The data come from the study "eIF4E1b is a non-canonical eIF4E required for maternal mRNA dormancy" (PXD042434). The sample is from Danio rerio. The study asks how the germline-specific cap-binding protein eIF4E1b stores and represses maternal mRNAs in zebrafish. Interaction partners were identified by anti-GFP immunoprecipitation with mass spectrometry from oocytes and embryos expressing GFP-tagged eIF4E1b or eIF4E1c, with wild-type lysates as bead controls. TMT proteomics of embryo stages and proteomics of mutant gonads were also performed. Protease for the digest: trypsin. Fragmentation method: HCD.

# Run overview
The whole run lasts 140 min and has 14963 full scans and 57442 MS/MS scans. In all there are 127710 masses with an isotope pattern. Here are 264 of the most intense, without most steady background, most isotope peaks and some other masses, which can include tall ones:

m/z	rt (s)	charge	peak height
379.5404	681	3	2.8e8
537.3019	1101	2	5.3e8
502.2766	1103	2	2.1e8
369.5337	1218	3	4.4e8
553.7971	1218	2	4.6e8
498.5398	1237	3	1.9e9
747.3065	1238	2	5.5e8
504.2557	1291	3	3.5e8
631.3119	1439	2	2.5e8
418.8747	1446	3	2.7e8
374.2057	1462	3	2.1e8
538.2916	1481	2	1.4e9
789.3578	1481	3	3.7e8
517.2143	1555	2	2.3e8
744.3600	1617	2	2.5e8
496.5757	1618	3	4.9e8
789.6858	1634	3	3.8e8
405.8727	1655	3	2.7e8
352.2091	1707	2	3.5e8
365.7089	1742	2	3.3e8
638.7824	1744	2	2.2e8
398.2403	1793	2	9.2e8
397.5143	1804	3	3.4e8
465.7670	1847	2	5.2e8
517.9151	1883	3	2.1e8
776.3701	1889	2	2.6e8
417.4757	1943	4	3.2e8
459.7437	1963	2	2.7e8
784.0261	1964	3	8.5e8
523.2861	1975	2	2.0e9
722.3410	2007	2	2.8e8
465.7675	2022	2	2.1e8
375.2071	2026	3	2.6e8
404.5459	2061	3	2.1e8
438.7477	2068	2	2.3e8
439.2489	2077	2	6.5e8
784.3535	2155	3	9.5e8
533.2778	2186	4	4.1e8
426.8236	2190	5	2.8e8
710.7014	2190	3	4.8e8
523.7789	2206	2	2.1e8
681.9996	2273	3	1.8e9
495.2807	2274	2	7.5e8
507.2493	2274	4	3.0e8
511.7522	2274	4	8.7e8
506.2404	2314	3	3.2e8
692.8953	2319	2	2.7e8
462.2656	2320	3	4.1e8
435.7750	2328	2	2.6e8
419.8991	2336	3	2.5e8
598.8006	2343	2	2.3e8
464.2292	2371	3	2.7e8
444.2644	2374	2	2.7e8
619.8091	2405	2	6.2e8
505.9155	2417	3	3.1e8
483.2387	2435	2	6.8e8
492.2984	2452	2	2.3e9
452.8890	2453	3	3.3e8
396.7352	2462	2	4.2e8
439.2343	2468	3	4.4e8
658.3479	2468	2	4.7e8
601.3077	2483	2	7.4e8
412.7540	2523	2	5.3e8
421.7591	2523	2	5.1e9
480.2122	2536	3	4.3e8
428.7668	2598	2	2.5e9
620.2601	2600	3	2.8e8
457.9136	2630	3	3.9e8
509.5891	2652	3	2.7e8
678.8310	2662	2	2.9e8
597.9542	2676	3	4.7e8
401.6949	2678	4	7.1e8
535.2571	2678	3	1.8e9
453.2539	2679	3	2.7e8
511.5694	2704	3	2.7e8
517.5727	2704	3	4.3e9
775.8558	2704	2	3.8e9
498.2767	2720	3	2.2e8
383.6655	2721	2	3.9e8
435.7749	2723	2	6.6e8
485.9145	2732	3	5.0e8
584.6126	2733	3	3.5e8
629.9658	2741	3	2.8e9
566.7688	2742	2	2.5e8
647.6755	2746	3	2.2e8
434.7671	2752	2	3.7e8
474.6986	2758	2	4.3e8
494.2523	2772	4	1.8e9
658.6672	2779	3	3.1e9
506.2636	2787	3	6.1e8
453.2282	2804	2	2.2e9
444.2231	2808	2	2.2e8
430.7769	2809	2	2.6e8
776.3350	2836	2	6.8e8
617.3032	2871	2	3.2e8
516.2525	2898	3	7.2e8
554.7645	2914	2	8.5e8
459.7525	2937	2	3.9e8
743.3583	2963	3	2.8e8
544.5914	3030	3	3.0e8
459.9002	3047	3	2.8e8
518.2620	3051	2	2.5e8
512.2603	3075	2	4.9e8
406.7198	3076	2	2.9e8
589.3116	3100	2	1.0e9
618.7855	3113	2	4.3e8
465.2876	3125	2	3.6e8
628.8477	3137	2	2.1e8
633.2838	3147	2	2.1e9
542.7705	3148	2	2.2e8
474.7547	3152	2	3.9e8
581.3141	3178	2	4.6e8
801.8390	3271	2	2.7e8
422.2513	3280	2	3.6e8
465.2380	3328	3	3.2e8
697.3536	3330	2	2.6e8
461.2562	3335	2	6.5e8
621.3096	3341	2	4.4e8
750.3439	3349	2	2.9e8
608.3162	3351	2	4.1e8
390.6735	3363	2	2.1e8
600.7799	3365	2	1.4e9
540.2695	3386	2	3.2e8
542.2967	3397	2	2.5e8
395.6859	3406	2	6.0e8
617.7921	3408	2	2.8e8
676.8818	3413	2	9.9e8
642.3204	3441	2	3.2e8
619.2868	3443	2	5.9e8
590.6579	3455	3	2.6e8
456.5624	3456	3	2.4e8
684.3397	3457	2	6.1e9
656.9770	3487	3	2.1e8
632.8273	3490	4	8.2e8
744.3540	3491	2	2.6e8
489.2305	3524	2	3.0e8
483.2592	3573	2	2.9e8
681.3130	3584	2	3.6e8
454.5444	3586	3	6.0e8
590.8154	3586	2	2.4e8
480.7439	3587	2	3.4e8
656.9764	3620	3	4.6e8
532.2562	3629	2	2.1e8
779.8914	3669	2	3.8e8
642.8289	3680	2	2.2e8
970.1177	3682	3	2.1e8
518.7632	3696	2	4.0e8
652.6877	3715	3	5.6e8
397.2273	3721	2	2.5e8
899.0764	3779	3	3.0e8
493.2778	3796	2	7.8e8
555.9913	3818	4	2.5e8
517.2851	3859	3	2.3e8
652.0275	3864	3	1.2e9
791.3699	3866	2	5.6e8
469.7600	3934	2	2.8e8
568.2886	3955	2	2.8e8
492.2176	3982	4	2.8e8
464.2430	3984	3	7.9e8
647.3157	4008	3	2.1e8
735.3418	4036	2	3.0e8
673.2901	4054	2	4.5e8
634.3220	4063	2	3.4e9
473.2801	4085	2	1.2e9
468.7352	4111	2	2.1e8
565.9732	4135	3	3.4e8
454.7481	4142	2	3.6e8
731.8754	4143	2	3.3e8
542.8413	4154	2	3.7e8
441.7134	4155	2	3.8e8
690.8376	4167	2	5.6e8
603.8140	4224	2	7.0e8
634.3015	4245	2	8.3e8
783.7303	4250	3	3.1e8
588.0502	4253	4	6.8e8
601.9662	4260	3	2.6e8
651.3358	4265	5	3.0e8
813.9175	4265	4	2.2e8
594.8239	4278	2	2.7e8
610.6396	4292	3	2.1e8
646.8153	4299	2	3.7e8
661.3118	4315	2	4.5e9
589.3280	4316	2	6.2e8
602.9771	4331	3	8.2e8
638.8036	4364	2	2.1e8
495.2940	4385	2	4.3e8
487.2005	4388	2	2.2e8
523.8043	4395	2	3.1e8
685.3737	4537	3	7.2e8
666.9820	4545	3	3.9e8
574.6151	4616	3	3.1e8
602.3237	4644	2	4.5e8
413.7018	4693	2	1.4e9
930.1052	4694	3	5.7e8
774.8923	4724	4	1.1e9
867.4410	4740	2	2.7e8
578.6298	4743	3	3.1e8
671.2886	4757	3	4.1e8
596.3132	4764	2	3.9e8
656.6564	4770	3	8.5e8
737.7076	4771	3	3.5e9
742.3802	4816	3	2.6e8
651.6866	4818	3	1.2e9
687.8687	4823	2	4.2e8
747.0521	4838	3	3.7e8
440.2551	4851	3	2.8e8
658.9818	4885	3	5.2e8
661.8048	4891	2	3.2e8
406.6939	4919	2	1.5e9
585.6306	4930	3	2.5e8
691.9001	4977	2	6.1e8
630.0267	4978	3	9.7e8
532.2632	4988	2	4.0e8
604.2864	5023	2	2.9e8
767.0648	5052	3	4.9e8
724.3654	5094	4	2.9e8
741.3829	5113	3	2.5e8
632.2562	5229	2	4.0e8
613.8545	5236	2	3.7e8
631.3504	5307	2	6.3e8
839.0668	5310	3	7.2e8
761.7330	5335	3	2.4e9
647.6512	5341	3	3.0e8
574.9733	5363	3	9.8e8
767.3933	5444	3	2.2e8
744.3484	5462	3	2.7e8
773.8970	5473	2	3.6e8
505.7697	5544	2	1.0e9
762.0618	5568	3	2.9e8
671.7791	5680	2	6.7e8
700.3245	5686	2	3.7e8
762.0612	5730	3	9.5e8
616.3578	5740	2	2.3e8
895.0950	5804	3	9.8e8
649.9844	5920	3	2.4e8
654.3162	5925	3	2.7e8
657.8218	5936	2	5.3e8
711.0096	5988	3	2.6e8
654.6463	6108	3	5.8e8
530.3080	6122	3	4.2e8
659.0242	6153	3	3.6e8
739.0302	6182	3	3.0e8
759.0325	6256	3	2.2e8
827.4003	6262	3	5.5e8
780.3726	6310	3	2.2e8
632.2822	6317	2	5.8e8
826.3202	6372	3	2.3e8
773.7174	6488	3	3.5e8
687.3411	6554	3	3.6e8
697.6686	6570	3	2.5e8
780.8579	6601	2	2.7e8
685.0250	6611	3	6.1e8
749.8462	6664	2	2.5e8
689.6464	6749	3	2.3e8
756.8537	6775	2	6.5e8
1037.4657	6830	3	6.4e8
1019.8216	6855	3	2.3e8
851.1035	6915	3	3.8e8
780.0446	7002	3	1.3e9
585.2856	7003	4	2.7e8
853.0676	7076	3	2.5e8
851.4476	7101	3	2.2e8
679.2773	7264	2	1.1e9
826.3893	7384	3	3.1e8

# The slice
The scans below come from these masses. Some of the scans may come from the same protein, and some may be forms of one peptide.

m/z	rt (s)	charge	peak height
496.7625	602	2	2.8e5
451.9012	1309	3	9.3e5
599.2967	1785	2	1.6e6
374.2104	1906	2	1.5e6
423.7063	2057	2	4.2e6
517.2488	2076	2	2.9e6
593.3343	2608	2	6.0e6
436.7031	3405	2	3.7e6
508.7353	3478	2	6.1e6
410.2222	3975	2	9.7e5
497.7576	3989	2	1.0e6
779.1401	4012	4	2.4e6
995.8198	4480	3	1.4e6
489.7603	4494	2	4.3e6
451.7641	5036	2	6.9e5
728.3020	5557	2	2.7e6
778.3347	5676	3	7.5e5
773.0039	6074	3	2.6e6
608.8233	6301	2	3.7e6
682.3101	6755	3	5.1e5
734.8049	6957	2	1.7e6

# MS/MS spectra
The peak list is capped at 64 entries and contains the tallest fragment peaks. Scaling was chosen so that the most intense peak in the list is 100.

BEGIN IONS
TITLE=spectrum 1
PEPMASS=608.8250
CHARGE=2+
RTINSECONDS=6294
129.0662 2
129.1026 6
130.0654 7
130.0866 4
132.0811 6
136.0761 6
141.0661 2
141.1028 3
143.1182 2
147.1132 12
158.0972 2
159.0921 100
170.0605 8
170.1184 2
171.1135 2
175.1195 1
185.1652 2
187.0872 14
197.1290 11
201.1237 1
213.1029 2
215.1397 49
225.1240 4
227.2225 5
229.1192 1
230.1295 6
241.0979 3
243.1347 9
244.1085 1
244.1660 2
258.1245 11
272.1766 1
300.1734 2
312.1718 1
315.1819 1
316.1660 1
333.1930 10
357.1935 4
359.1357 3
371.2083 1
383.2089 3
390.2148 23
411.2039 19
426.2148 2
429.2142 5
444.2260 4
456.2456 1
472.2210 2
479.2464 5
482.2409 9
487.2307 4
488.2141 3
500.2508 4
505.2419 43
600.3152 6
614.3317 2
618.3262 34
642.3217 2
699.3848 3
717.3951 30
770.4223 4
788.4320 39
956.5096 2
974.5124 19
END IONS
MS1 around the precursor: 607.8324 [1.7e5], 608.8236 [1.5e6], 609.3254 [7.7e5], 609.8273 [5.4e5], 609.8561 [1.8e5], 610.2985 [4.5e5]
Likeliest peptide: ELWAVLN[Deamidated]GWK
Estimated probability: 0.99
From: Sorcin (sri, F1R4I7)
Fragment assignments: [(129.1026, "y1-H2O"), (130.0866, "y1-NH3"), (143.1182, "int(AV-CO)"), (147.1132, "y1"), (159.0921, "imm(W)"), (171.1135, "int(AV)"), (201.1237, "int(LN[Deamidated]-CO)"), (215.1397, "a2"), (225.1240, "b2-H2O"), (229.1192, "int(LN[Deamidated])"), (230.1295, "int(WA-CO)"), (243.1347, "b2"), (244.1085, "int(GW)"), (258.1245, "int(WA)"), (272.1766, "int(LW-CO)"), (300.1734, "int(LW)"), (315.1819, "y2-H2O"), (316.1660, "y2-NH3"), (333.1930, "y2"), (357.1935, "int(WAV)"), (359.1357, "int(N[Deamidated]GW)"), (371.2083, "int(LWA)"), (390.2148, "y3"), (411.2039, "b3-H2O"), (429.2142, "b3"), (472.2210, "int(LN[Deamidated]GW)"), (479.2464, "y8-NH3(2+)"), (482.2409, "b4-H2O"), (487.2307, "y4-H2O"), (488.2141, "y4-NH3"), (500.2508, "b4"), (505.2419, "y4"), (600.3152, "parent-NH3(2+)"), (618.3262, "y5"), (717.3951, "y6"), (788.4320, "y7"), (974.5124, "y8")]

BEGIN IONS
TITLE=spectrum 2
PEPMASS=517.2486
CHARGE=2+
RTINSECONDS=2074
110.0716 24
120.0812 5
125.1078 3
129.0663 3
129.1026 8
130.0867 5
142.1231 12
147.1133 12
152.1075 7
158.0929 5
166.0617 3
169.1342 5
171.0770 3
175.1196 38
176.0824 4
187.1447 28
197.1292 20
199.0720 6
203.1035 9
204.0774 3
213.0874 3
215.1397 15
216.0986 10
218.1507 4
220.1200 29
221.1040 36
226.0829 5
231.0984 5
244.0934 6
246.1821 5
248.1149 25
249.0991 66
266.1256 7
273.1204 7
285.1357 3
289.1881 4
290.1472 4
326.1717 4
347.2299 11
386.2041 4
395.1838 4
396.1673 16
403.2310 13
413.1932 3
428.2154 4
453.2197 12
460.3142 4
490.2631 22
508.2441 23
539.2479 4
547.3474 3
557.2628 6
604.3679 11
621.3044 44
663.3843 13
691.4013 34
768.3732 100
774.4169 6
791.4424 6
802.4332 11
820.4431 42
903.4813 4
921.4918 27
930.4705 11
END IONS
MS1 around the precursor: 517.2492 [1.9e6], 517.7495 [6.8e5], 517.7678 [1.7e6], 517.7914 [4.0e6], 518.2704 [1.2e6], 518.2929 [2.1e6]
Likeliest peptide: QHFMSIDR
Estimated probability: 0.99
From: Sorcin (sri, F1R4I7)
Fragment assignments: [(110.0716, "imm(H)"), (120.0812, "imm(F)"), (158.0929, "y1-NH3"), (175.1196, "y1"), (248.1149, "b2-H2O"), (249.0991, "b2-NH3"), (266.1256, "b2"), (273.1204, "y2-NH3"), (285.1357, "int(HF)"), (290.1472, "y2"), (386.2041, "y3-NH3"), (395.1838, "b3-H2O"), (396.1673, "b3-NH3"), (403.2310, "y3"), (413.1932, "b3"), (453.2197, "y7(2+)"), (490.2631, "y4"), (508.2441, "parent-H2O(2+)"), (621.3044, "y5"), (768.3732, "y6")]
Probable co-eluting peptide: LTESGSLTVK, charge 2, m/z 517.79; its peaks: y1 147.1133, b2 215.1397, y2 246.1821, y3 347.2299, y4 460.3142, y5 547.3474, y6 604.3679, y7 691.4013, y8 820.4431, y9 921.4918

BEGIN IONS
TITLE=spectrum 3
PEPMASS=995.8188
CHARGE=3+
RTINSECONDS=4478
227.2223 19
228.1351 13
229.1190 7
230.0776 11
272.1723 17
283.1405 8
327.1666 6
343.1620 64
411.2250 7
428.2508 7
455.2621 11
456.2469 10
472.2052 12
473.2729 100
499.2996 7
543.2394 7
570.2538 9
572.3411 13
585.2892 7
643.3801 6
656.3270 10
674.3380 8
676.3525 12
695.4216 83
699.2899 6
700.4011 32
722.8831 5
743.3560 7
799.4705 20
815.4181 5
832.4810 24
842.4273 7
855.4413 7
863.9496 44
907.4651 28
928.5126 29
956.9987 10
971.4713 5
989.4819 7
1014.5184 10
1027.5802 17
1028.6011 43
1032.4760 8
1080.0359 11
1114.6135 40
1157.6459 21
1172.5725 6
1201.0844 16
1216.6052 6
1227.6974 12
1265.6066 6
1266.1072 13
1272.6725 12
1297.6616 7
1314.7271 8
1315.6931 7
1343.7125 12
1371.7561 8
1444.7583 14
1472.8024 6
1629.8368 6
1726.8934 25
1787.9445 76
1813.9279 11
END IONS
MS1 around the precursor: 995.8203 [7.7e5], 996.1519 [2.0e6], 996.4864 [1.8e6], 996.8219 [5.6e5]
Likeliest peptide: INDLEGGQMDVSPGQTADEPVHPVNIPR
Estimated probability: 0.99
From: Unconventional myosin-Va (myo5aa, A0AB32TCA0)
Fragment assignments: [(228.1351, "b2"), (229.1190, "int(DL)"), (230.0776, "int(ND)"), (272.1723, "y2"), (283.1405, "int(PGQ)"), (343.1620, "b3"), (428.2508, "a4"), (456.2469, "b4"), (472.2052, "int(NDLE)"), (499.2996, "y4"), (570.2538, "int(PGQTAD)"), (585.2892, "b5"), (695.4216, "y6"), (722.8831, "y13(2+)"), (815.4181, "y15(2+)"), (832.4810, "y7"), (855.4413, "y16-NH3(2+)"), (863.9496, "y16(2+)"), (907.4651, "y17(2+)"), (956.9987, "y18(2+)"), (1014.5184, "y19(2+)"), (1028.6011, "y9"), (1080.0359, "y20(2+)"), (1157.6459, "y10"), (1172.5725, "y22(2+)"), (1201.0844, "y23(2+)"), (1265.6066, "y24(2+)"), (1266.1072, "y24(2+)+i"), (1272.6725, "y11"), (1343.7125, "y12"), (1444.7583, "y13"), (1629.8368, "y15"), (1726.8934, "y16"), (1813.9279, "y17")]

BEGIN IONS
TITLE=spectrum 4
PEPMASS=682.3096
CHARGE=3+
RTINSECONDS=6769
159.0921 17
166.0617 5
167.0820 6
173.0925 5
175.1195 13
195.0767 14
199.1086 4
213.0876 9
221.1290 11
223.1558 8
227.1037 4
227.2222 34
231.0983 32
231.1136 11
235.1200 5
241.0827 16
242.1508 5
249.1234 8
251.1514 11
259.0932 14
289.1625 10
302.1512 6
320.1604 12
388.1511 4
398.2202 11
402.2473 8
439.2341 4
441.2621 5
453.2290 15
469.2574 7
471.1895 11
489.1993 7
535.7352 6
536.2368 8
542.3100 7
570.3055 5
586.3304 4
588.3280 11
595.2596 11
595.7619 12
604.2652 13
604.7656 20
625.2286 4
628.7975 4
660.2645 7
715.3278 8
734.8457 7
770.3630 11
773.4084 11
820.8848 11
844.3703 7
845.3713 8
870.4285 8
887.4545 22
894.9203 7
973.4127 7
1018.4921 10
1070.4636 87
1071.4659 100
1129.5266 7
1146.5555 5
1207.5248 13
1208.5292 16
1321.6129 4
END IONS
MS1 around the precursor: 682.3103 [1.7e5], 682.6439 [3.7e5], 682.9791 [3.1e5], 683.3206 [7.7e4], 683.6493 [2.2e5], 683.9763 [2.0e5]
Likeliest peptide: EEFTAFLHPEEFDFMR
Estimated probability: 0.99
From: Reticulocalbin 3, EF-hand calcium binding domain (rcn3, Q6IQR6)
Fragment assignments: [(175.1195, "y1"), (231.0983, "a2"), (241.0827, "b2-H2O"), (259.0932, "b2"), (302.1512, "int(FTA-H2O)"), (320.1604, "int(FTA)"), (388.1511, "b3-H2O"), (398.2202, "int(FLH)"), (453.2290, "y3"), (469.2574, "int(AFLH)"), (489.1993, "b4-H2O"), (535.7352, "y8(2+)"), (595.2596, "y9-H2O(2+)"), (595.7619, "y9-H2O(2+)+i"), (604.2652, "y9(2+)"), (715.3278, "y5"), (844.3703, "y6"), (973.4127, "y7"), (1070.4636, "y8"), (1071.4659, "y8+i"), (1207.5248, "y9"), (1208.5292, "y9+i")]
Probable co-eluting peptide: WDAESAIQQMNGQWLGGR, charge 3, m/z 682.99; its peaks: y3 289.1625, y4 402.2473, y5 588.3280, b6 660.2645, y7 773.4084, y8 887.4545, y9 1018.4921, y10 1146.5555

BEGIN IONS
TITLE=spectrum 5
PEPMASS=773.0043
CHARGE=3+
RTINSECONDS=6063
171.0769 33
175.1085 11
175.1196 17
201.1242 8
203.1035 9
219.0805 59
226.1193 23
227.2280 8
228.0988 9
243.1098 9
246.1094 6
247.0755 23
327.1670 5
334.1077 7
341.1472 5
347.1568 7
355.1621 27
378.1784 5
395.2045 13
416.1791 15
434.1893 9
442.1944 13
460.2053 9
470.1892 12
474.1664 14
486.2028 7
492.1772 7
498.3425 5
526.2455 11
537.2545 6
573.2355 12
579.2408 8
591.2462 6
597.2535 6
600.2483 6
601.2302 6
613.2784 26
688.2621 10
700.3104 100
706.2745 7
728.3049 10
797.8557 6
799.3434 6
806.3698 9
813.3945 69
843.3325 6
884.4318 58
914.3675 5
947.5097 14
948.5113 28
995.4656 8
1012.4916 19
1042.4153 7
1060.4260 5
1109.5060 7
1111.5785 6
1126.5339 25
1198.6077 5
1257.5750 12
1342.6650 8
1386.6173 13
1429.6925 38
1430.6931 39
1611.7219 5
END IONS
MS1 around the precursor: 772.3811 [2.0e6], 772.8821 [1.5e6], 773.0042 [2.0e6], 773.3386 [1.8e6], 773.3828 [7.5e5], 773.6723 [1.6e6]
Likeliest peptide: DMSGTVDPQEMNQAISSMGYR
Estimated probability: 0.99
From: Sorcin (sri, F1R4I7)
Fragment assignments: [(175.1196, "y1"), (201.1242, "int(TV)"), (219.0805, "a2"), (226.1193, "int(PQ)"), (228.0988, "int(SGT-H2O)"), (243.1098, "int(NQ)"), (246.1094, "int(SGT)"), (247.0755, "b2"), (334.1077, "b3"), (341.1472, "int(DPQ)"), (355.1621, "int(PQE)"), (378.1784, "y3-NH3"), (395.2045, "y3"), (470.1892, "int(DPQE)"), (474.1664, "b5-H2O"), (486.2028, "int(PQEM)"), (492.1772, "b5"), (526.2455, "y4"), (573.2355, "b6-H2O"), (591.2462, "b6"), (600.2483, "int(PQEMN)"), (613.2784, "y5"), (688.2621, "b7-H2O"), (700.3104, "y6"), (706.2745, "b7"), (728.3049, "int(PQEMNQ)"), (797.8557, "y14-NH3(2+)"), (806.3698, "y14(2+)"), (813.3945, "y7"), (884.4318, "y8"), (995.4656, "y9-NH3"), (1012.4916, "y9"), (1042.4153, "b10-H2O"), (1060.4260, "b10"), (1109.5060, "y10-NH3"), (1126.5339, "y10"), (1257.5750, "y11"), (1386.6173, "y12"), (1611.7219, "y14")]

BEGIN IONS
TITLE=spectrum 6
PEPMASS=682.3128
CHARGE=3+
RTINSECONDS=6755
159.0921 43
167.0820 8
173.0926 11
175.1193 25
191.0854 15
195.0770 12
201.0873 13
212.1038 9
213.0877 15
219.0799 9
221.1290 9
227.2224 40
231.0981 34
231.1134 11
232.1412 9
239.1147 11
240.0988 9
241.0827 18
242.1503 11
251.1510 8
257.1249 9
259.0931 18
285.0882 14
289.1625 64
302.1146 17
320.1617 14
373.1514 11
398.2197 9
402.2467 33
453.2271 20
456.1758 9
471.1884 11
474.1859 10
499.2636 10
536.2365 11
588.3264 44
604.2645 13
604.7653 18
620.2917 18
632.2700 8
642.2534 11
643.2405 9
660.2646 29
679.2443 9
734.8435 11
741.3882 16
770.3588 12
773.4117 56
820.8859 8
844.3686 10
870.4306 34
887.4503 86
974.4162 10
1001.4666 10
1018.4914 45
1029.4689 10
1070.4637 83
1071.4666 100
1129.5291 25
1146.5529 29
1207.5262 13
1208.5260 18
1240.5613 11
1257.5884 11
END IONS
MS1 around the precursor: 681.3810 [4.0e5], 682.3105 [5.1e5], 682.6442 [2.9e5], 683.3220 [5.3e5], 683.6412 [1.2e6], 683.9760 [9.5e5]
Same precursor as scan 4 and at about the same time. Recurring here: scan 4's b2, y1, y3, y6, y8, y9 and y9(2+).
Likeliest peptide: EEFTAFLHPEEFDFMR
Estimated probability: 0.90
From: Reticulocalbin 3, EF-hand calcium binding domain (rcn3, Q6IQR6)
Fragment assignments: [(175.1193, "y1"), (231.0981, "a2"), (241.0827, "b2-H2O"), (259.0931, "b2"), (453.2271, "y3"), (604.2645, "y9(2+)"), (604.7653, "y9(2+)+i"), (844.3686, "y6"), (1070.4637, "y8"), (1071.4666, "y8+i"), (1207.5262, "y9"), (1208.5260, "y9+i")]
Probable co-eluting peptide: WDAESAIQQMNGQWLGGR, charge 3, m/z 682.99; its peaks: y2 232.1412, y3 289.1625, b2 302.1146, b3 373.1514, y4 402.2467, y5 588.3264, b6 660.2646, y7 773.4117, y8 887.4503, y9 1018.4914, b9 1029.4689, y10 1146.5529

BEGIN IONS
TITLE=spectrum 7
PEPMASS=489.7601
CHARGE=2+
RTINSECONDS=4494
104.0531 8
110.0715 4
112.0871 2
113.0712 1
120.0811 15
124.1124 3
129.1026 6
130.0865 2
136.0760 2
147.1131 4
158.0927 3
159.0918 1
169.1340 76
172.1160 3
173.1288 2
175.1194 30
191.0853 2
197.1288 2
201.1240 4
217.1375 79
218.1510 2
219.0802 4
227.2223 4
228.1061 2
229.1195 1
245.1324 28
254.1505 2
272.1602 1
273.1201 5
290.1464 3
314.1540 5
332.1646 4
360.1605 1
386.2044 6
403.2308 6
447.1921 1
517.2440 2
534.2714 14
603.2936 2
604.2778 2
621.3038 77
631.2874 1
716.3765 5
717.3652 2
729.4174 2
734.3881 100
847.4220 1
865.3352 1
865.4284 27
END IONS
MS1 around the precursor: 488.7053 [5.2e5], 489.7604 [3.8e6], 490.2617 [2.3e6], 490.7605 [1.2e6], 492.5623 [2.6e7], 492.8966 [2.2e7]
Likeliest peptide: LMISMLDR
Estimated probability: 0.99
From: Sorcin (sri, F1R4I7)
Fragment assignments: [(104.0531, "imm(M)"), (112.0871, "imm(R-NH3)"), (158.0927, "y1-NH3"), (173.1288, "int(IS-CO)"), (175.1194, "y1"), (191.0853, "int(SM-CO)"), (201.1240, "int(IS)"), (217.1375, "a2"), (219.0802, "int(SM)"), (229.1195, "int(LD)"), (245.1324, "b2"), (273.1201, "y2-NH3"), (290.1464, "y2"), (314.1540, "int(MIS-H2O)"), (332.1646, "int(MIS)"), (360.1605, "int(MLD)"), (386.2044, "y3-NH3"), (403.2308, "y3"), (447.1921, "int(SMLD)"), (517.2440, "y4-NH3"), (534.2714, "y4"), (603.2936, "y5-H2O"), (604.2778, "y5-NH3"), (621.3038, "y5"), (716.3765, "y6-H2O"), (717.3652, "y6-NH3"), (734.3881, "y6"), (847.4220, "y7-H2O"), (865.4284, "y7")]

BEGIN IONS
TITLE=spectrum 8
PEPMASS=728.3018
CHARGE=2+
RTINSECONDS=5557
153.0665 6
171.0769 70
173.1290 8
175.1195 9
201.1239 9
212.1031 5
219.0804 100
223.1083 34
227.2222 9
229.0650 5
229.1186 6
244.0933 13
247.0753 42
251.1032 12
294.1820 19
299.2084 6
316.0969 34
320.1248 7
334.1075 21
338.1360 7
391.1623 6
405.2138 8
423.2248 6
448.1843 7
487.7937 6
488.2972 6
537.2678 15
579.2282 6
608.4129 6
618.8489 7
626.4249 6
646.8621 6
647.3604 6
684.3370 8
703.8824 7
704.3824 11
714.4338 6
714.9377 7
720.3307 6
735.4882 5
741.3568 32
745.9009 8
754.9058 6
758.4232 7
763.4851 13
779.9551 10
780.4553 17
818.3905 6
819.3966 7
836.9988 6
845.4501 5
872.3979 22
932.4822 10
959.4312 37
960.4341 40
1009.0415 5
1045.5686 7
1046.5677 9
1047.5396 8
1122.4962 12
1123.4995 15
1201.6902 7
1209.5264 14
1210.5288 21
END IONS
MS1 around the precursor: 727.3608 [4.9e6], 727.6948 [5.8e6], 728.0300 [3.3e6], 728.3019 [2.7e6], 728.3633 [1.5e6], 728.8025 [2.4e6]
Likeliest peptide: DMSYSMGFNEFK
Estimated probability: 0.99
From: Sorcin (sri, F1R4I7)
Fragment assignments: [(219.0804, "a2"), (223.1083, "int(SY-CO)"), (229.0650, "b2-H2O"), (244.0933, "int(NE)"), (247.0753, "b2"), (251.1032, "int(SY)"), (294.1820, "y2"), (316.0969, "b3-H2O"), (320.1248, "int(SYS-H2O)"), (334.1075, "b3"), (338.1360, "int(SYS)"), (391.1623, "int(FNE)"), (405.2138, "y3-H2O"), (423.2248, "y3"), (448.1843, "int(GFNE)"), (537.2678, "y4"), (684.3370, "y5"), (741.3568, "y6"), (872.3979, "y7"), (959.4312, "y8"), (960.4341, "y8+i"), (1122.4962, "y9"), (1123.4995, "y9+i"), (1209.5264, "y10")]

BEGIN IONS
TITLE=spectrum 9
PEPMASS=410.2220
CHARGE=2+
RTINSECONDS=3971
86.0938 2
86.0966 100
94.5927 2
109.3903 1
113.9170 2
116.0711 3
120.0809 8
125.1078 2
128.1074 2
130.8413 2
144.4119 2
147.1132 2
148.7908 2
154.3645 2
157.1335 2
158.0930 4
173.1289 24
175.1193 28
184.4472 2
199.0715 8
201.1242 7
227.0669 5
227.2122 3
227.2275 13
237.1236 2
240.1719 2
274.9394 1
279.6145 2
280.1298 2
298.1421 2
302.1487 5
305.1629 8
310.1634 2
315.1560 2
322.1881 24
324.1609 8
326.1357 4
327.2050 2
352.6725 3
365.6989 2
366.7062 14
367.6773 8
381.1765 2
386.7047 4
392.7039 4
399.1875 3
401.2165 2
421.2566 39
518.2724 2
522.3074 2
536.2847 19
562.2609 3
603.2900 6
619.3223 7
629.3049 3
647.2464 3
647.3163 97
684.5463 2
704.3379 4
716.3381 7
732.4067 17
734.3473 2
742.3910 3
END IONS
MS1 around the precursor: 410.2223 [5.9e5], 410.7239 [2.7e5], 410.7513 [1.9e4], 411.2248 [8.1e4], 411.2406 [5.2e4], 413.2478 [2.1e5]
Likeliest peptide: SLT[Dehydrated]DVFR
Estimated probability: 0.85
Competing matches: other [0.15]
From: Sorcin (sri, F1R4I7)
Fragment assignments: [(86.0966, "imm(L/I)"), (120.0809, "imm(F)"), (158.0930, "y1-NH3"), (173.1289, "a2"), (175.1193, "y1"), (199.0715, "int(T[Dehydrated]D)"), (201.1242, "b2"), (280.1298, "int(T[Dehydrated]DV-H2O)"), (298.1421, "int(T[Dehydrated]DV)"), (305.1629, "y2-NH3"), (310.1634, "y5(2+)"), (322.1881, "y2"), (366.7062, "y6(2+)"), (381.1765, "b4-H2O"), (399.1875, "b4"), (401.2165, "parent-H2O(2+)"), (421.2566, "y3"), (518.2724, "y4-H2O"), (536.2847, "y4"), (619.3223, "y5"), (732.4067, "y6")]

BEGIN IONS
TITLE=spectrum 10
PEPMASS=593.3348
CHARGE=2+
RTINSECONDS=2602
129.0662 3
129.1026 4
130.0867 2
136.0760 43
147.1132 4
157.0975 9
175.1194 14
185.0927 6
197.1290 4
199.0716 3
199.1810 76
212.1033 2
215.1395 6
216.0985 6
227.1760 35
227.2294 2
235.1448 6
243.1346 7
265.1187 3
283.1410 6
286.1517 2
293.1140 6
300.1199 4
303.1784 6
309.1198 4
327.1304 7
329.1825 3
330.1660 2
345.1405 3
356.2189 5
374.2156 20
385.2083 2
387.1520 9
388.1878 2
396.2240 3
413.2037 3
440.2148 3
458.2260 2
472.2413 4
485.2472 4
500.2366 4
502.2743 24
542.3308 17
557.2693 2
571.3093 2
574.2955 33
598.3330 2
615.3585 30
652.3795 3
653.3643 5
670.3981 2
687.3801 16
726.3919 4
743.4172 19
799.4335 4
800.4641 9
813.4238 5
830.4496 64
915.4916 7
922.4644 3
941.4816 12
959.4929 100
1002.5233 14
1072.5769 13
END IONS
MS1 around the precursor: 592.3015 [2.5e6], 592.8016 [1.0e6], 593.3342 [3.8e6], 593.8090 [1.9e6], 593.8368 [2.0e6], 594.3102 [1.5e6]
Likeliest peptide: LLESQLQAQR
Estimated probability: 0.99
From: Unconventional myosin-Va (myo5aa, A0AB32TCA0)
Fragment assignments: [(175.1194, "y1"), (199.1810, "a2"), (215.1395, "int(LE-CO)"), (216.0985, "int(SQ)"), (227.1760, "b2"), (243.1346, "int(LE)"), (286.1517, "y2-NH3"), (303.1784, "y2"), (327.1304, "int(ESQ-H2O)"), (329.1825, "int(SQL)"), (330.1660, "int(LES)"), (345.1405, "int(ESQ)"), (356.2189, "b3"), (374.2156, "y3"), (458.2260, "int(LESQ)"), (485.2472, "y4-NH3"), (502.2743, "y4"), (571.3093, "b5"), (598.3330, "y5-NH3"), (615.3585, "y5"), (726.3919, "y6-NH3"), (743.4172, "y6"), (813.4238, "y7-NH3"), (830.4496, "y7"), (941.4816, "y8-H2O"), (959.4929, "y8"), (1072.5769, "y9")]

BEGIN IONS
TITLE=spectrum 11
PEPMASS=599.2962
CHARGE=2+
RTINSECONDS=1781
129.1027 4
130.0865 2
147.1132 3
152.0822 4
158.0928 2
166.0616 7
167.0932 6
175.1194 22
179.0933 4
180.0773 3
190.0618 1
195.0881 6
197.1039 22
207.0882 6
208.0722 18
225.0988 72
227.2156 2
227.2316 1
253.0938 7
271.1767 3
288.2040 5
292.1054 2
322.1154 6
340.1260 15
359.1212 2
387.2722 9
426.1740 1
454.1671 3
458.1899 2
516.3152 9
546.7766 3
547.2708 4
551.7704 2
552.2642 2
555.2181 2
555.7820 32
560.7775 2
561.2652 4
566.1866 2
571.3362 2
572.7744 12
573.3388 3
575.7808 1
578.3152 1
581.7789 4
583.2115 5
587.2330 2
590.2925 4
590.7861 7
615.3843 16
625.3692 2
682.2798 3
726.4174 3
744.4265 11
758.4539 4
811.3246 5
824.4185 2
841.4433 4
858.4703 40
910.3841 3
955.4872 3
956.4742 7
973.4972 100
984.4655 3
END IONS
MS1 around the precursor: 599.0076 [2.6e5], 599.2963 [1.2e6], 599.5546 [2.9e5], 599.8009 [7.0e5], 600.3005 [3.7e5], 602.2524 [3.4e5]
Likeliest peptide: SHDNEVEVLR
Estimated probability: 0.99
From: Unconventional myosin-Va (myo5aa, A0AB32TCA0)
Fragment assignments: [(158.0928, "y1-NH3"), (175.1194, "y1"), (197.1039, "a2"), (207.0882, "b2-H2O"), (225.0988, "b2"), (253.0938, "int(HD)"), (271.1767, "y2-NH3"), (288.2040, "y2"), (322.1154, "b3-H2O"), (340.1260, "b3"), (359.1212, "int(DNE)"), (387.2722, "y3"), (426.1740, "a4"), (454.1671, "b4"), (458.1899, "int(DNEV)"), (516.3152, "y4"), (546.7766, "y9-H2O(2+)"), (547.2708, "y9-NH3(2+)"), (555.2181, "a5"), (555.7820, "y9(2+)"), (566.1866, "b5-NH3"), (583.2115, "b5"), (590.2925, "parent-H2O(2+)"), (590.7861, "parent-NH3(2+)"), (615.3843, "y5"), (682.2798, "b6"), (726.4174, "y6-H2O"), (744.4265, "y6"), (811.3246, "b7"), (841.4433, "y7-NH3"), (858.4703, "y7"), (910.3841, "b8"), (955.4872, "y8-H2O"), (956.4742, "y8-NH3"), (973.4972, "y8")]

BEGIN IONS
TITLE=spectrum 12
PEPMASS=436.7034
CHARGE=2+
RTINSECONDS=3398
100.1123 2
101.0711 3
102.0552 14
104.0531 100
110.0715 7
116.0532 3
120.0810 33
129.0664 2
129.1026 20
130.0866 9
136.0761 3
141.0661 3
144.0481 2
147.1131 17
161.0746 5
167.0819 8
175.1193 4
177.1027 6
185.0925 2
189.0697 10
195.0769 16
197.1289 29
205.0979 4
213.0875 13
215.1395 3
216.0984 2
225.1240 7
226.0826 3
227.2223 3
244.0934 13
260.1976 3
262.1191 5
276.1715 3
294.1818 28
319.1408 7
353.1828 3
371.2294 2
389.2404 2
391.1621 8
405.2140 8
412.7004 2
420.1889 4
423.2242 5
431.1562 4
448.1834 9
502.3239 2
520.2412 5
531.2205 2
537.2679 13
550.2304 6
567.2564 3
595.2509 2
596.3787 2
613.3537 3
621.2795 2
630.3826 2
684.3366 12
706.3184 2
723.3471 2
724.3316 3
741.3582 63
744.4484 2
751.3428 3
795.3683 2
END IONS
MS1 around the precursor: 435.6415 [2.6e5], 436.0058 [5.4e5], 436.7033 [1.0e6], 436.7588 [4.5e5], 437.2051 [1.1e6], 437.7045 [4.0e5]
Against scan 8, the neutral mass is about 583.20 Da lighter. The peaks in common include scan 8's y2, y3, y4, y5 and y6.
Likeliest peptide: MGFNEFK
Estimated probability: 0.99
From: Sorcin (sri, F1R4I7)
Fragment assignments: [(102.0552, "imm(E)"), (104.0531, "imm(M)"), (120.0810, "imm(F)"), (129.1026, "y1-H2O"), (130.0866, "y1-NH3"), (147.1131, "y1"), (161.0746, "a2"), (177.1027, "int(GF-CO)"), (189.0697, "b2"), (205.0979, "int(GF)"), (216.0984, "int(NE-CO)"), (226.0826, "int(NE-H2O)"), (244.0934, "int(NE)"), (262.1191, "int(FN)"), (276.1715, "y2-H2O"), (294.1818, "y2"), (319.1408, "int(GFN)"), (391.1621, "int(FNE)"), (405.2140, "y3-H2O"), (423.2242, "y3"), (448.1834, "int(GFNE)"), (520.2412, "y4-NH3"), (537.2679, "y4"), (684.3366, "y5"), (723.3471, "y6-H2O"), (724.3316, "y6-NH3"), (741.3582, "y6")]

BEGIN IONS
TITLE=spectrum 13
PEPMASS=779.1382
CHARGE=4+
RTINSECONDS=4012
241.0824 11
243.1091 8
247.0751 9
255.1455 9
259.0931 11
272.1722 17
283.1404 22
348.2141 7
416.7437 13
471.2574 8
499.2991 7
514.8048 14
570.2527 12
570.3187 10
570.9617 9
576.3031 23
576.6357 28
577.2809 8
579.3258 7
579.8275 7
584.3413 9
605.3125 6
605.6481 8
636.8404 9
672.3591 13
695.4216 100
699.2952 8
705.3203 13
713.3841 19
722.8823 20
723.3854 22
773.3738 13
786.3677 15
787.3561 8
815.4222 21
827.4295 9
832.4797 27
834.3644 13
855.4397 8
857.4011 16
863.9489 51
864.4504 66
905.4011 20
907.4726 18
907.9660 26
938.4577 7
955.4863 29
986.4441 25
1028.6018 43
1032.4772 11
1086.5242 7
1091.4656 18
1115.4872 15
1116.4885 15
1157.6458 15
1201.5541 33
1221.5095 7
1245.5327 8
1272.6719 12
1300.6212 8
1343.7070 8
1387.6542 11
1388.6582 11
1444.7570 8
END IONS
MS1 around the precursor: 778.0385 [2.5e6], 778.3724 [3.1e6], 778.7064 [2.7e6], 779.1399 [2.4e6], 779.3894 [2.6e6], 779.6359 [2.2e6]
Relative to scan 3, this peptide measures about 128.09 Da heavier. Recurring here: scan 3's y10, y11, y12, y13, y13(2+), y15(2+), y16(2+) and y17(2+). Moved by the same mass: that scan's b3 to 471.2574 (b4 here), b4 to 584.3413 (b5 here), b5 to 713.3841 (b6 here).
Likeliest peptide: KINDLEGGQMDVSPGQTADEPVHPVNIPR
Estimated probability: 0.99
From: Unconventional myosin-Va (myo5aa, A0AB32TCA0)
Fragment assignments: [(243.1091, "int(GGQ)"), (247.0751, "int(MD)"), (255.1455, "y2-NH3"), (272.1722, "y2"), (283.1404, "int(PGQ)"), (348.2141, "y6(2+)"), (416.7437, "y7(2+)"), (471.2574, "b4"), (499.2991, "y4"), (514.8048, "y9(2+)"), (570.2527, "int(PGQTAD)"), (570.3187, "y10-H2O(2+)"), (576.3031, "y16(3+)"), (576.6357, "y16(3+)+i"), (579.3258, "y10(2+)"), (579.8275, "y10(2+)+i"), (584.3413, "b5"), (605.3125, "y17(3+)"), (605.6481, "y17(3+)+i"), (636.8404, "y11(2+)"), (672.3591, "y12(2+)"), (695.4216, "y6"), (713.3841, "b6"), (722.8823, "y13(2+)"), (723.3854, "y13(2+)+i"), (815.4222, "y15(2+)"), (827.4295, "b8"), (832.4797, "y7"), (855.4397, "y16-NH3(2+)"), (863.9489, "y16(2+)"), (864.4504, "y16(2+)+i"), (907.4726, "y17(2+)"), (938.4577, "b9-NH3"), (955.4863, "b9"), (1028.6018, "y9"), (1086.5242, "b10"), (1157.6458, "y10"), (1201.5541, "b11"), (1272.6719, "y11"), (1300.6212, "b12"), (1343.7070, "y12"), (1387.6542, "b13"), (1388.6582, "b13+i"), (1444.7570, "y13")]
Probable co-eluting peptide: ERIEEEAEEEGEAEEGGWEK, charge 3, m/z 779.00; its peaks: y6 705.3203, b6 786.3677, y7 834.3644, b7 857.4011, y8 905.4011, b8 986.4441, y10 1091.4656, b9 1115.4872

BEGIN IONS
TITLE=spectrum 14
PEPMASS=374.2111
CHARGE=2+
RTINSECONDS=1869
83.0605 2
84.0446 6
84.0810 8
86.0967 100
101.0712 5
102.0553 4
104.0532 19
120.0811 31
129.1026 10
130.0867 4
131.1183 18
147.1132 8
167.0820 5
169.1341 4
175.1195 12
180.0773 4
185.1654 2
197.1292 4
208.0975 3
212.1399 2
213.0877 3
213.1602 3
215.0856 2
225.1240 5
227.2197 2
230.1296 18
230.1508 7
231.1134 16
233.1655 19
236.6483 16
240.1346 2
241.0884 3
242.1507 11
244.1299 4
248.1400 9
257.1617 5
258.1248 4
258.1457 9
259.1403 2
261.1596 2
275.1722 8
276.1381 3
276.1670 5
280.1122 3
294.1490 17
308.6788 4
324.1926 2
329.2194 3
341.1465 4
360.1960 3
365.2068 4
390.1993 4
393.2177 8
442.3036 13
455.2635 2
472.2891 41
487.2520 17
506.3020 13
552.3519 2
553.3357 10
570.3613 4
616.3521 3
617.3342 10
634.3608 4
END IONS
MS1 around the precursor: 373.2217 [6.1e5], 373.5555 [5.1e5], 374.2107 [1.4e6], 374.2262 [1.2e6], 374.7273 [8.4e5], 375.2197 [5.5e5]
Likeliest peptide: unknown

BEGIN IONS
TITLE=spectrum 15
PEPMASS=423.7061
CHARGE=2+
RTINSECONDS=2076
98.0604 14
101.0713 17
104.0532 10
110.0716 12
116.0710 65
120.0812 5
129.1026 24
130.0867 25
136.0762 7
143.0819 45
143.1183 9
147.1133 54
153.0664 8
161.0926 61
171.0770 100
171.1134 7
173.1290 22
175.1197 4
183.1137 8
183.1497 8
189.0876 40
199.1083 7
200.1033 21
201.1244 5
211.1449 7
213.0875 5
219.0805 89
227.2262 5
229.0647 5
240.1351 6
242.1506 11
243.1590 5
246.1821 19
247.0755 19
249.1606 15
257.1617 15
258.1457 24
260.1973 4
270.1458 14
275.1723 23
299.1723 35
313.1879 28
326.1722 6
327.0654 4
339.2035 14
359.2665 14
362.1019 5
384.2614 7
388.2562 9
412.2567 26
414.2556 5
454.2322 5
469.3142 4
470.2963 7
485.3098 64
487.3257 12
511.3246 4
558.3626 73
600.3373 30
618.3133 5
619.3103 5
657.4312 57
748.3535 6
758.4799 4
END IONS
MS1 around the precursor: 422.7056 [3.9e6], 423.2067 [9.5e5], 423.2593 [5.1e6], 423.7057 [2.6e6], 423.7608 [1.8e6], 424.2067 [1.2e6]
Likeliest peptide: DMDPIQK
Estimated probability: 0.98
From: ATP synthase-coupling factor 6, mitochondrial (atp5pf, B8JM34)
Fragment assignments: [(101.0713, "imm(Q)"), (104.0532, "imm(M)"), (129.1026, "y1-H2O"), (130.0867, "y1-NH3"), (147.1133, "y1"), (219.0805, "a2"), (229.0647, "b2-H2O"), (243.1590, "y4(2+)"), (247.0755, "b2"), (257.1617, "y2-H2O"), (258.1457, "y2-NH3"), (275.1723, "y2"), (326.1722, "int(DPI)"), (339.2035, "int(PIQ)"), (362.1019, "b3"), (388.2562, "y3"), (454.2322, "int(DPIQ)"), (485.3098, "y4"), (600.3373, "y5")]
Probable co-eluting peptide: STVAQLVK, charge 2, m/z 423.26; its peaks: b2 189.0876, y2 246.1821, y3 359.2665, y4 487.3257, y5 558.3626, y6 657.4312, y7 758.4799

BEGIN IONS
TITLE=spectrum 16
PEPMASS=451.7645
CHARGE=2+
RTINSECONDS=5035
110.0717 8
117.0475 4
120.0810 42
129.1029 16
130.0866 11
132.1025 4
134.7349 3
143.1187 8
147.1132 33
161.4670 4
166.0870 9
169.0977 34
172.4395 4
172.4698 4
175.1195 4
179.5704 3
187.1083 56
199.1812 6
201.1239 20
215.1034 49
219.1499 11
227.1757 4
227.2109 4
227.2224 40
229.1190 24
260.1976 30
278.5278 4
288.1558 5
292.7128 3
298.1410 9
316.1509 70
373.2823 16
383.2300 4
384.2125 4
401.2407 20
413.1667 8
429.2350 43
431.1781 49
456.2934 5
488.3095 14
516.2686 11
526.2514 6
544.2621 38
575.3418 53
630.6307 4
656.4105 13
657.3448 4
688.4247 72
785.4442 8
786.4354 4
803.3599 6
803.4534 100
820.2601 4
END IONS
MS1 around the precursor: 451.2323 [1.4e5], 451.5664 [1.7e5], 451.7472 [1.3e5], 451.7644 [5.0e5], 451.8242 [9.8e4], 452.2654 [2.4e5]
Likeliest peptide: VDISDLIK
Estimated probability: 0.99
From: TBC1 domain family member 8B (tbc1d8b, B0R0W9)
Fragment assignments: [(129.1029, "y1-H2O"), (130.0866, "y1-NH3"), (147.1132, "y1"), (187.1083, "a2"), (199.1812, "int(LI-CO)"), (201.1239, "int(IS)"), (215.1034, "b2"), (227.1757, "int(LI)"), (229.1190, "int(DI)"), (260.1976, "y2"), (298.1410, "int(DIS-H2O)"), (316.1509, "int(DIS)"), (373.2823, "y3"), (429.2350, "int(ISDL)"), (431.1781, "int(DISD)"), (488.3095, "y4"), (575.3418, "y5"), (688.4247, "y6"), (785.4442, "y7-H2O"), (803.4534, "y7")]

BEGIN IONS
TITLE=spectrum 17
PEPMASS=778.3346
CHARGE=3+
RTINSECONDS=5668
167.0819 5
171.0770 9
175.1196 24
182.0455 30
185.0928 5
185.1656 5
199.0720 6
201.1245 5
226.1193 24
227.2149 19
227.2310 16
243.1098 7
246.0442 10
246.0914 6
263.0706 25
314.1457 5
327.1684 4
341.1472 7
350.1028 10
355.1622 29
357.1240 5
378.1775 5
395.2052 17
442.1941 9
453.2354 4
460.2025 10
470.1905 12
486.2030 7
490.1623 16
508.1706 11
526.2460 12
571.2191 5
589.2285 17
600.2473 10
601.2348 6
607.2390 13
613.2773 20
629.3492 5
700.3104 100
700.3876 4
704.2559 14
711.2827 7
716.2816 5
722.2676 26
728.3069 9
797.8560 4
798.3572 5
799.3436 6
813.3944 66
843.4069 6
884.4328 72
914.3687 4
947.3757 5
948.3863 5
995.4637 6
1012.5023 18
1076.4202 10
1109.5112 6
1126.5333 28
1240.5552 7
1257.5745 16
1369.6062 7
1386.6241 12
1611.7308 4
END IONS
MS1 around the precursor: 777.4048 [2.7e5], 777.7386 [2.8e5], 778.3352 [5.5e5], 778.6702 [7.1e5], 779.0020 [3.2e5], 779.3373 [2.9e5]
Against scan 5, the neutral mass is about 15.99 Da heavier. Recurring here: scan 5's y5, y6, y7, y8, y10, y11, y12 and y14. Shifted by that mass: that scan's b2 to 263.0706, b3 to 350.1028, b5 to 508.1706, b6 to 607.2390, b7 to 722.2676.
Likeliest peptide: DM[Oxidation]SGTVDPQEMNQAISSMGYR
Estimated probability: 0.99
From: Sorcin (sri, F1R4I7)
Fragment assignments: [(175.1196, "y1"), (199.0720, "b2-CH4SO"), (201.1245, "int(TV)"), (226.1193, "int(PQ)"), (243.1098, "int(NQ)"), (246.0914, "int(MN)"), (263.0706, "b2"), (314.1457, "int(NQA)"), (341.1472, "int(DPQ)"), (350.1028, "b3"), (355.1622, "int(PQE)"), (378.1775, "y3-NH3"), (395.2052, "y3"), (470.1905, "int(DPQE)"), (486.2030, "int(PQEM)"), (490.1623, "b5-H2O"), (508.1706, "b5"), (526.2460, "y4"), (589.2285, "b6-H2O"), (600.2473, "int(PQEMN)"), (607.2390, "b6"), (613.2773, "y5"), (700.3104, "y6"), (704.2559, "b7-H2O"), (722.2676, "b7"), (728.3069, "int(PQEMNQ)"), (797.8560, "y14-NH3(2+)"), (798.3572, "y14-NH3(2+)+i"), (813.3944, "y7"), (884.4328, "y8"), (947.3757, "b9"), (948.3863, "b9+i"), (995.4637, "y9-NH3"), (1076.4202, "b10"), (1109.5112, "y10-NH3"), (1126.5333, "y10"), (1240.5552, "y11-NH3"), (1257.5745, "y11"), (1386.6241, "y12"), (1611.7308, "y14")]

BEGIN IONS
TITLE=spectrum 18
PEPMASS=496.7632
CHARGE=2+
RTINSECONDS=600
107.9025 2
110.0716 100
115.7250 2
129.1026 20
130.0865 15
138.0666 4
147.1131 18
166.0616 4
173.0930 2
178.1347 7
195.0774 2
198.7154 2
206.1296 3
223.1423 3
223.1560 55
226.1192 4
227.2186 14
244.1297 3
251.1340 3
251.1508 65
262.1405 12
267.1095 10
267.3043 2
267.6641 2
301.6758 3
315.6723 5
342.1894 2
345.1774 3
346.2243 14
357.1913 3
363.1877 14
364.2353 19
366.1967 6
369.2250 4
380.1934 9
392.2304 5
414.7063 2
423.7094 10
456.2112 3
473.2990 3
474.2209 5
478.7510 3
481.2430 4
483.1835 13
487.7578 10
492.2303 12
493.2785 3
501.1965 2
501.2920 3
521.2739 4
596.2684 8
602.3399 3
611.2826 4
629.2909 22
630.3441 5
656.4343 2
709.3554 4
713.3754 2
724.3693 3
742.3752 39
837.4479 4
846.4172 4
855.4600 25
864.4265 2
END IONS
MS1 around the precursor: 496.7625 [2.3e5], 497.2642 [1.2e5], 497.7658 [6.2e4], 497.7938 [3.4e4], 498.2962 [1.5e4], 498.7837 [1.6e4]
Likeliest peptide: HLIHETDK
Estimated probability: 0.99
From: Reticulocalbin 3, EF-hand calcium binding domain (rcn3, Q6IQR6)
Fragment assignments: [(110.0716, "imm(H)"), (129.1026, "y1-H2O"), (130.0865, "y1-NH3"), (147.1131, "y1"), (223.1560, "a2"), (244.1297, "y2-H2O"), (251.1508, "b2"), (262.1405, "y2"), (267.1095, "int(HE)"), (315.6723, "b5(2+)"), (345.1774, "y3-H2O"), (346.2243, "b3-H2O"), (357.1913, "b6-H2O(2+)"), (363.1877, "y3"), (364.2353, "b3"), (366.1967, "b6(2+)"), (380.1934, "int(IHE)"), (414.7063, "b7-H2O(2+)"), (423.7094, "b7(2+)"), (473.2990, "a4"), (474.2209, "y4-H2O"), (481.2430, "int(IHET)"), (483.1835, "int(HETD)"), (487.7578, "parent-H2O(2+)"), (492.2303, "y4"), (493.2785, "int(LIHE)"), (501.2920, "b4"), (611.2826, "y5-H2O"), (629.2909, "y5"), (713.3754, "b6-H2O"), (724.3693, "y6-H2O"), (742.3752, "y6"), (837.4479, "y7-H2O"), (846.4172, "b7"), (855.4600, "y7")]

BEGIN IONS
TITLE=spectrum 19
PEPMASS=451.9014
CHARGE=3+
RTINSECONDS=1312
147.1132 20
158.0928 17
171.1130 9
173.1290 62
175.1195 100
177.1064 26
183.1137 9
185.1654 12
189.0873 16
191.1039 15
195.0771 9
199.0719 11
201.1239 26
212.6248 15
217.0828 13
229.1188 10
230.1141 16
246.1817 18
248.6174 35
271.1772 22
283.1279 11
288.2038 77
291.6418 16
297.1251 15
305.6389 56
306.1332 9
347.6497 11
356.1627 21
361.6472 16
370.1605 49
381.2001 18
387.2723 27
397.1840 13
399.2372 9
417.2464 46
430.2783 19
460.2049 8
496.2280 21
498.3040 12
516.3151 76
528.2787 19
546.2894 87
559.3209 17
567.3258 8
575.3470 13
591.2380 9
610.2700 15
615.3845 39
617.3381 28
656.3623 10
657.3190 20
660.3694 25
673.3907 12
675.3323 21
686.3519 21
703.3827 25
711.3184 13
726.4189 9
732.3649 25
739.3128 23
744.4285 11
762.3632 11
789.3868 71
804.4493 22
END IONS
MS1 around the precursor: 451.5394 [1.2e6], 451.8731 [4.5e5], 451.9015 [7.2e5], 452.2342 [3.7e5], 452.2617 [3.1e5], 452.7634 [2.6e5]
Compared with scan 11, this peptide measures about 156.10 Da heavier. The peaks in common include scan 11's y1, y2, y3, y4, y5 and y6. Moved by the same mass: scan 11's b2 to 381.2001 (b3 here), b3 to 496.2280 (b4 here), b4 to 610.2700 (b5 here), b5 to 739.3128 (b6 here).
Likeliest peptide: RSHDNEVEVLR
Estimated probability: 0.99
From: Unconventional myosin-Va (myo5aa, A0AB32TCA0)
Fragment assignments: [(158.0928, "y1-NH3"), (175.1195, "y1"), (191.1039, "b3(2+)"), (201.1239, "int(EV-CO)"), (229.1188, "int(EV)"), (248.6174, "b4(2+)"), (271.1772, "y2-NH3"), (288.2038, "y2"), (297.1251, "b5-NH3(2+)"), (305.6389, "b5(2+)"), (361.6472, "b6-NH3(2+)"), (370.1605, "b6(2+)"), (381.2001, "b3"), (387.2723, "y3"), (496.2280, "b4"), (498.3040, "y4-H2O"), (516.3151, "y4"), (610.2700, "b5"), (615.3845, "y5"), (711.3184, "a6"), (726.4189, "y6-H2O"), (739.3128, "b6"), (744.4285, "y6")]

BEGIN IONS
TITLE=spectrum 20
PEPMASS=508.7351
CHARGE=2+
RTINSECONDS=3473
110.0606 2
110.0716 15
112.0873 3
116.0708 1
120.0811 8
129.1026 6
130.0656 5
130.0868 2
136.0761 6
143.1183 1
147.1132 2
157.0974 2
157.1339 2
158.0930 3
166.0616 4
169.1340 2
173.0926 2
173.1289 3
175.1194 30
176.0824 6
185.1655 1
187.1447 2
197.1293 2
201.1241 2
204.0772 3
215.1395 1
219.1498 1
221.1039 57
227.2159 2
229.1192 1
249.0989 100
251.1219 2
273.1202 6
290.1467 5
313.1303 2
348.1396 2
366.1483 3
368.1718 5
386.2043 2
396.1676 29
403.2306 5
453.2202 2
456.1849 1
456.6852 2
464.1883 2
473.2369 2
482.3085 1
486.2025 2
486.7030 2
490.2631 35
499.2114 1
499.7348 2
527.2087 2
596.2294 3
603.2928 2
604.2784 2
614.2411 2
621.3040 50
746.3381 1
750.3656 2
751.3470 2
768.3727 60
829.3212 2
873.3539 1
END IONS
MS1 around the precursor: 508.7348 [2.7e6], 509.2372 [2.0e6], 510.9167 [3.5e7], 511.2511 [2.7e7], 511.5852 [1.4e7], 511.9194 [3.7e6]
Compared with scan 2, this peptide measures about 17.03 Da lighter. The peaks in common include scan 2's y1, y2, y3, y4, y5, y6 and y7(2+). Moved by the same mass: scan 2's b2 to 249.0989, b3 to 396.1676.
Likeliest peptide: [Gln->pyro-Glu]-QHFMSIDR
Estimated probability: 0.99
From: Sorcin (sri, F1R4I7)
Fragment assignments: [(110.0716, "imm(H)"), (112.0873, "imm(R-NH3)"), (120.0811, "imm(F)"), (158.0930, "y1-NH3"), (173.1289, "int(SI-CO)"), (175.1194, "y1"), (201.1241, "int(SI)"), (221.1039, "a2"), (229.1192, "int(ID)"), (249.0989, "b2"), (273.1202, "y2-NH3"), (290.1467, "y2"), (348.1396, "int(FMS-H2O)"), (366.1483, "int(FMS)"), (368.1718, "a3"), (386.2043, "y3-NH3"), (396.1676, "b3"), (403.2306, "y3"), (453.2202, "y7(2+)"), (473.2369, "y4-NH3"), (490.2631, "y4"), (499.2114, "a4"), (499.7348, "parent-H2O(2+)"), (527.2087, "b4"), (596.2294, "b5-H2O"), (603.2928, "y5-H2O"), (604.2784, "y5-NH3"), (614.2411, "b5"), (621.3040, "y5"), (750.3656, "y6-H2O"), (751.3470, "y6-NH3"), (768.3727, "y6")]

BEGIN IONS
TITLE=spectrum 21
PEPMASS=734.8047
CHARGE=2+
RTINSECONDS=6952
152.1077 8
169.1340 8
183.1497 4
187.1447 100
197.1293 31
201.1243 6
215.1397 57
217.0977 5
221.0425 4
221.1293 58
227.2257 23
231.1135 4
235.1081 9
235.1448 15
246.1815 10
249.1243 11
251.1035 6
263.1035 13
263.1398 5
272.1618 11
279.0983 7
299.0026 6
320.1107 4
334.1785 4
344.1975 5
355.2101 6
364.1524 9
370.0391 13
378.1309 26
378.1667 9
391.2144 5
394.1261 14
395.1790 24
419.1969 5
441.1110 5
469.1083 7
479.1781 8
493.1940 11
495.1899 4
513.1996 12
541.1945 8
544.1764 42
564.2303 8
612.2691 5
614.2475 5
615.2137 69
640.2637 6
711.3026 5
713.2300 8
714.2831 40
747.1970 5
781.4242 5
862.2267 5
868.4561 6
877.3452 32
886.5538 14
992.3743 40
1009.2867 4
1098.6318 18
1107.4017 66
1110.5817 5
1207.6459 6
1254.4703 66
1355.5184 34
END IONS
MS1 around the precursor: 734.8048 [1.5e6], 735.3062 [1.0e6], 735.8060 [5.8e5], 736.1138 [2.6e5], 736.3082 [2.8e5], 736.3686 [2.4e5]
Likeliest peptide: ITFDDYVAC[+45.9877]C[+45.9877]VK
Estimated probability: 0.90
From: Sorcin (sri, F1R4I7)
Fragment assignments: [(187.1447, "a2"), (197.1293, "b2-H2O"), (215.1397, "b2"), (221.0425, "int(AC[+45.9877])"), (221.1293, "int(TF-CO)"), (231.1135, "int(TF-H2O)"), (235.1081, "int(FD-CO)"), (235.1448, "int(YV-CO)"), (246.1815, "y2"), (249.1243, "int(TF)"), (251.1035, "int(DY-CO)"), (263.1035, "int(FD)"), (263.1398, "int(YV)"), (279.0983, "int(DY)"), (299.0026, "int(C[+45.9877]C[+45.9877])"), (320.1107, "int(VAC[+45.9877])"), (334.1785, "int(YVA)"), (344.1975, "b3-H2O"), (364.1524, "int(TFD)"), (370.0391, "int(AC[+45.9877]C[+45.9877])"), (378.1309, "int(FDD)"), (378.1667, "int(DYV)"), (394.1261, "int(DDY)"), (395.1790, "y3"), (469.1083, "int(VAC[+45.9877]C[+45.9877])"), (479.1781, "int(TFDD)"), (493.1940, "int(DDYV)"), (541.1945, "int(FDDY)"), (544.1764, "y4"), (615.2137, "y5"), (714.2831, "y6"), (877.3452, "y7"), (992.3743, "y8"), (1107.4017, "y9"), (1254.4703, "y10"), (1355.5184, "y11")]

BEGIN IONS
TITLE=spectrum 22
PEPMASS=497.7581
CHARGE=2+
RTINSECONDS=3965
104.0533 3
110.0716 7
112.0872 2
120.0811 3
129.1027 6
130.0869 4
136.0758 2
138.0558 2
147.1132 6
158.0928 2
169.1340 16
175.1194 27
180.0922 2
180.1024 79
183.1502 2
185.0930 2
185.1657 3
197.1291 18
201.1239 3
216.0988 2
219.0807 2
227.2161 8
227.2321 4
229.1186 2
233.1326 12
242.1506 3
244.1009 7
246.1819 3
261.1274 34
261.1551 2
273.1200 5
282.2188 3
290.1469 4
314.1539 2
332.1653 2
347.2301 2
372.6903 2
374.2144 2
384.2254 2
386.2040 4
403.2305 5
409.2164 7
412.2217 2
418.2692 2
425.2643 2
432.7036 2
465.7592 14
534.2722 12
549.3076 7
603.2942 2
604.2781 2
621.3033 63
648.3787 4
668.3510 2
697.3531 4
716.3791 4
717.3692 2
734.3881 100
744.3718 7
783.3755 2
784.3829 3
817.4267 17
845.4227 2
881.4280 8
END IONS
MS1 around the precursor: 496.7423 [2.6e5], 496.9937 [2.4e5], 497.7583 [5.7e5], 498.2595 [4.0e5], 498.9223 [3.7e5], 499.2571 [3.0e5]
Compared with scan 7, this peptide measures about 16.00 Da heavier. Recurring here: scan 7's y1, y2, y3, y4, y5 and y6. Moved by the same mass: scan 7's b2 to 261.1274, y7 to 881.4280.
Likeliest peptide: LM[Oxidation]ISMLDR
Estimated probability: 0.99
From: Sorcin (sri, F1R4I7)
Fragment assignments: [(104.0533, "imm(M)"), (112.0872, "imm(R-NH3)"), (158.0928, "y1-NH3"), (175.1194, "y1"), (197.1291, "b2-CH4SO"), (201.1239, "int(IS)"), (219.0807, "int(SM)"), (229.1186, "int(LD)"), (233.1326, "a2"), (261.1274, "b2"), (273.1200, "y2-NH3"), (290.1469, "y2"), (314.1539, "int(ISM-H2O)"), (332.1653, "int(ISM)"), (374.2144, "b3"), (386.2040, "y3-NH3"), (403.2305, "y3"), (432.7036, "y7-NH3(2+)"), (465.7592, "parent-CH4SO(2+)"), (534.2722, "y4"), (603.2942, "y5-H2O"), (604.2781, "y5-NH3"), (621.3033, "y5"), (716.3791, "y6-H2O"), (717.3692, "y6-NH3"), (734.3881, "y6"), (817.4267, "y7-CH4SO"), (881.4280, "y7")]
Probable co-eluting peptide: LPSAGVGDM[Oxidation]VMATVK, charge 3, m/z 497.92; its peaks: y1 147.1132, y2 246.1819, y3 347.2301, y4 418.2692, y5 549.3076, y6 648.3787, b8 697.3531

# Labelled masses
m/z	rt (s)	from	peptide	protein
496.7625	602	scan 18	HLIHETDK	rcn3
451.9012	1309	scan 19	RSHDNEVEVLR	myo5aa
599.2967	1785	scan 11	SHDNEVEVLR	myo5aa
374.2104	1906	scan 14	no label	-
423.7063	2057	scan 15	DMDPIQK	atp5pf
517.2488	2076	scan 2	QHFMSIDR	sri
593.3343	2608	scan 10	LLESQLQAQR	myo5aa
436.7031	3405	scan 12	MGFNEFK	sri
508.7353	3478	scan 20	[Gln->pyro-Glu]-QHFMSIDR	sri
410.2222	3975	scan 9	SLT[Dehydrated]DVFR	sri
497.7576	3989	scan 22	LM[Oxidation]ISMLDR	sri
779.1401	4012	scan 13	KINDLEGGQMDVSPGQTADEPVHPVNIPR	myo5aa
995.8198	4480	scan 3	INDLEGGQMDVSPGQTADEPVHPVNIPR	myo5aa
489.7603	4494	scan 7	LMISMLDR	sri
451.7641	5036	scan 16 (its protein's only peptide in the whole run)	VDISDLIK	tbc1d8b (rests on one peptide)
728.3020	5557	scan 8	DMSYSMGFNEFK	sri
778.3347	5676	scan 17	DM[Oxidation]SGTVDPQEMNQAISSMGYR	sri
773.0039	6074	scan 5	DMSGTVDPQEMNQAISSMGYR	sri
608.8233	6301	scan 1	ELWAVLN[Deamidated]GWK	sri
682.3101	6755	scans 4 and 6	EEFTAFLHPEEFDFMR	rcn3
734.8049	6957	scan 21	ITFDDYVAC[+45.9877]C[+45.9877]VK	sri

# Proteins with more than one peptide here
- Scans 1, 2, 5, 7, 8, 9, 12, 17, 20, 21 and 22: 8 peptides of Sorcin (sri, F1R4I7). These scans cover residues 69-127, 146-157 and 160-166 of its 190 residues.
- Scans 3, 10, 11, 13 and 19: 5 peptides of Unconventional myosin-Va (myo5aa, A0AB32TCA0). These scans cover residues 1364-1384 and 1477-1505 of its 1892 residues.
- Scans 4, 6 and 18: 2 peptides of Reticulocalbin 3, EF-hand calcium binding domain (rcn3, Q6IQR6). These scans cover residues 174-189 and 272-279 of its 316 residues.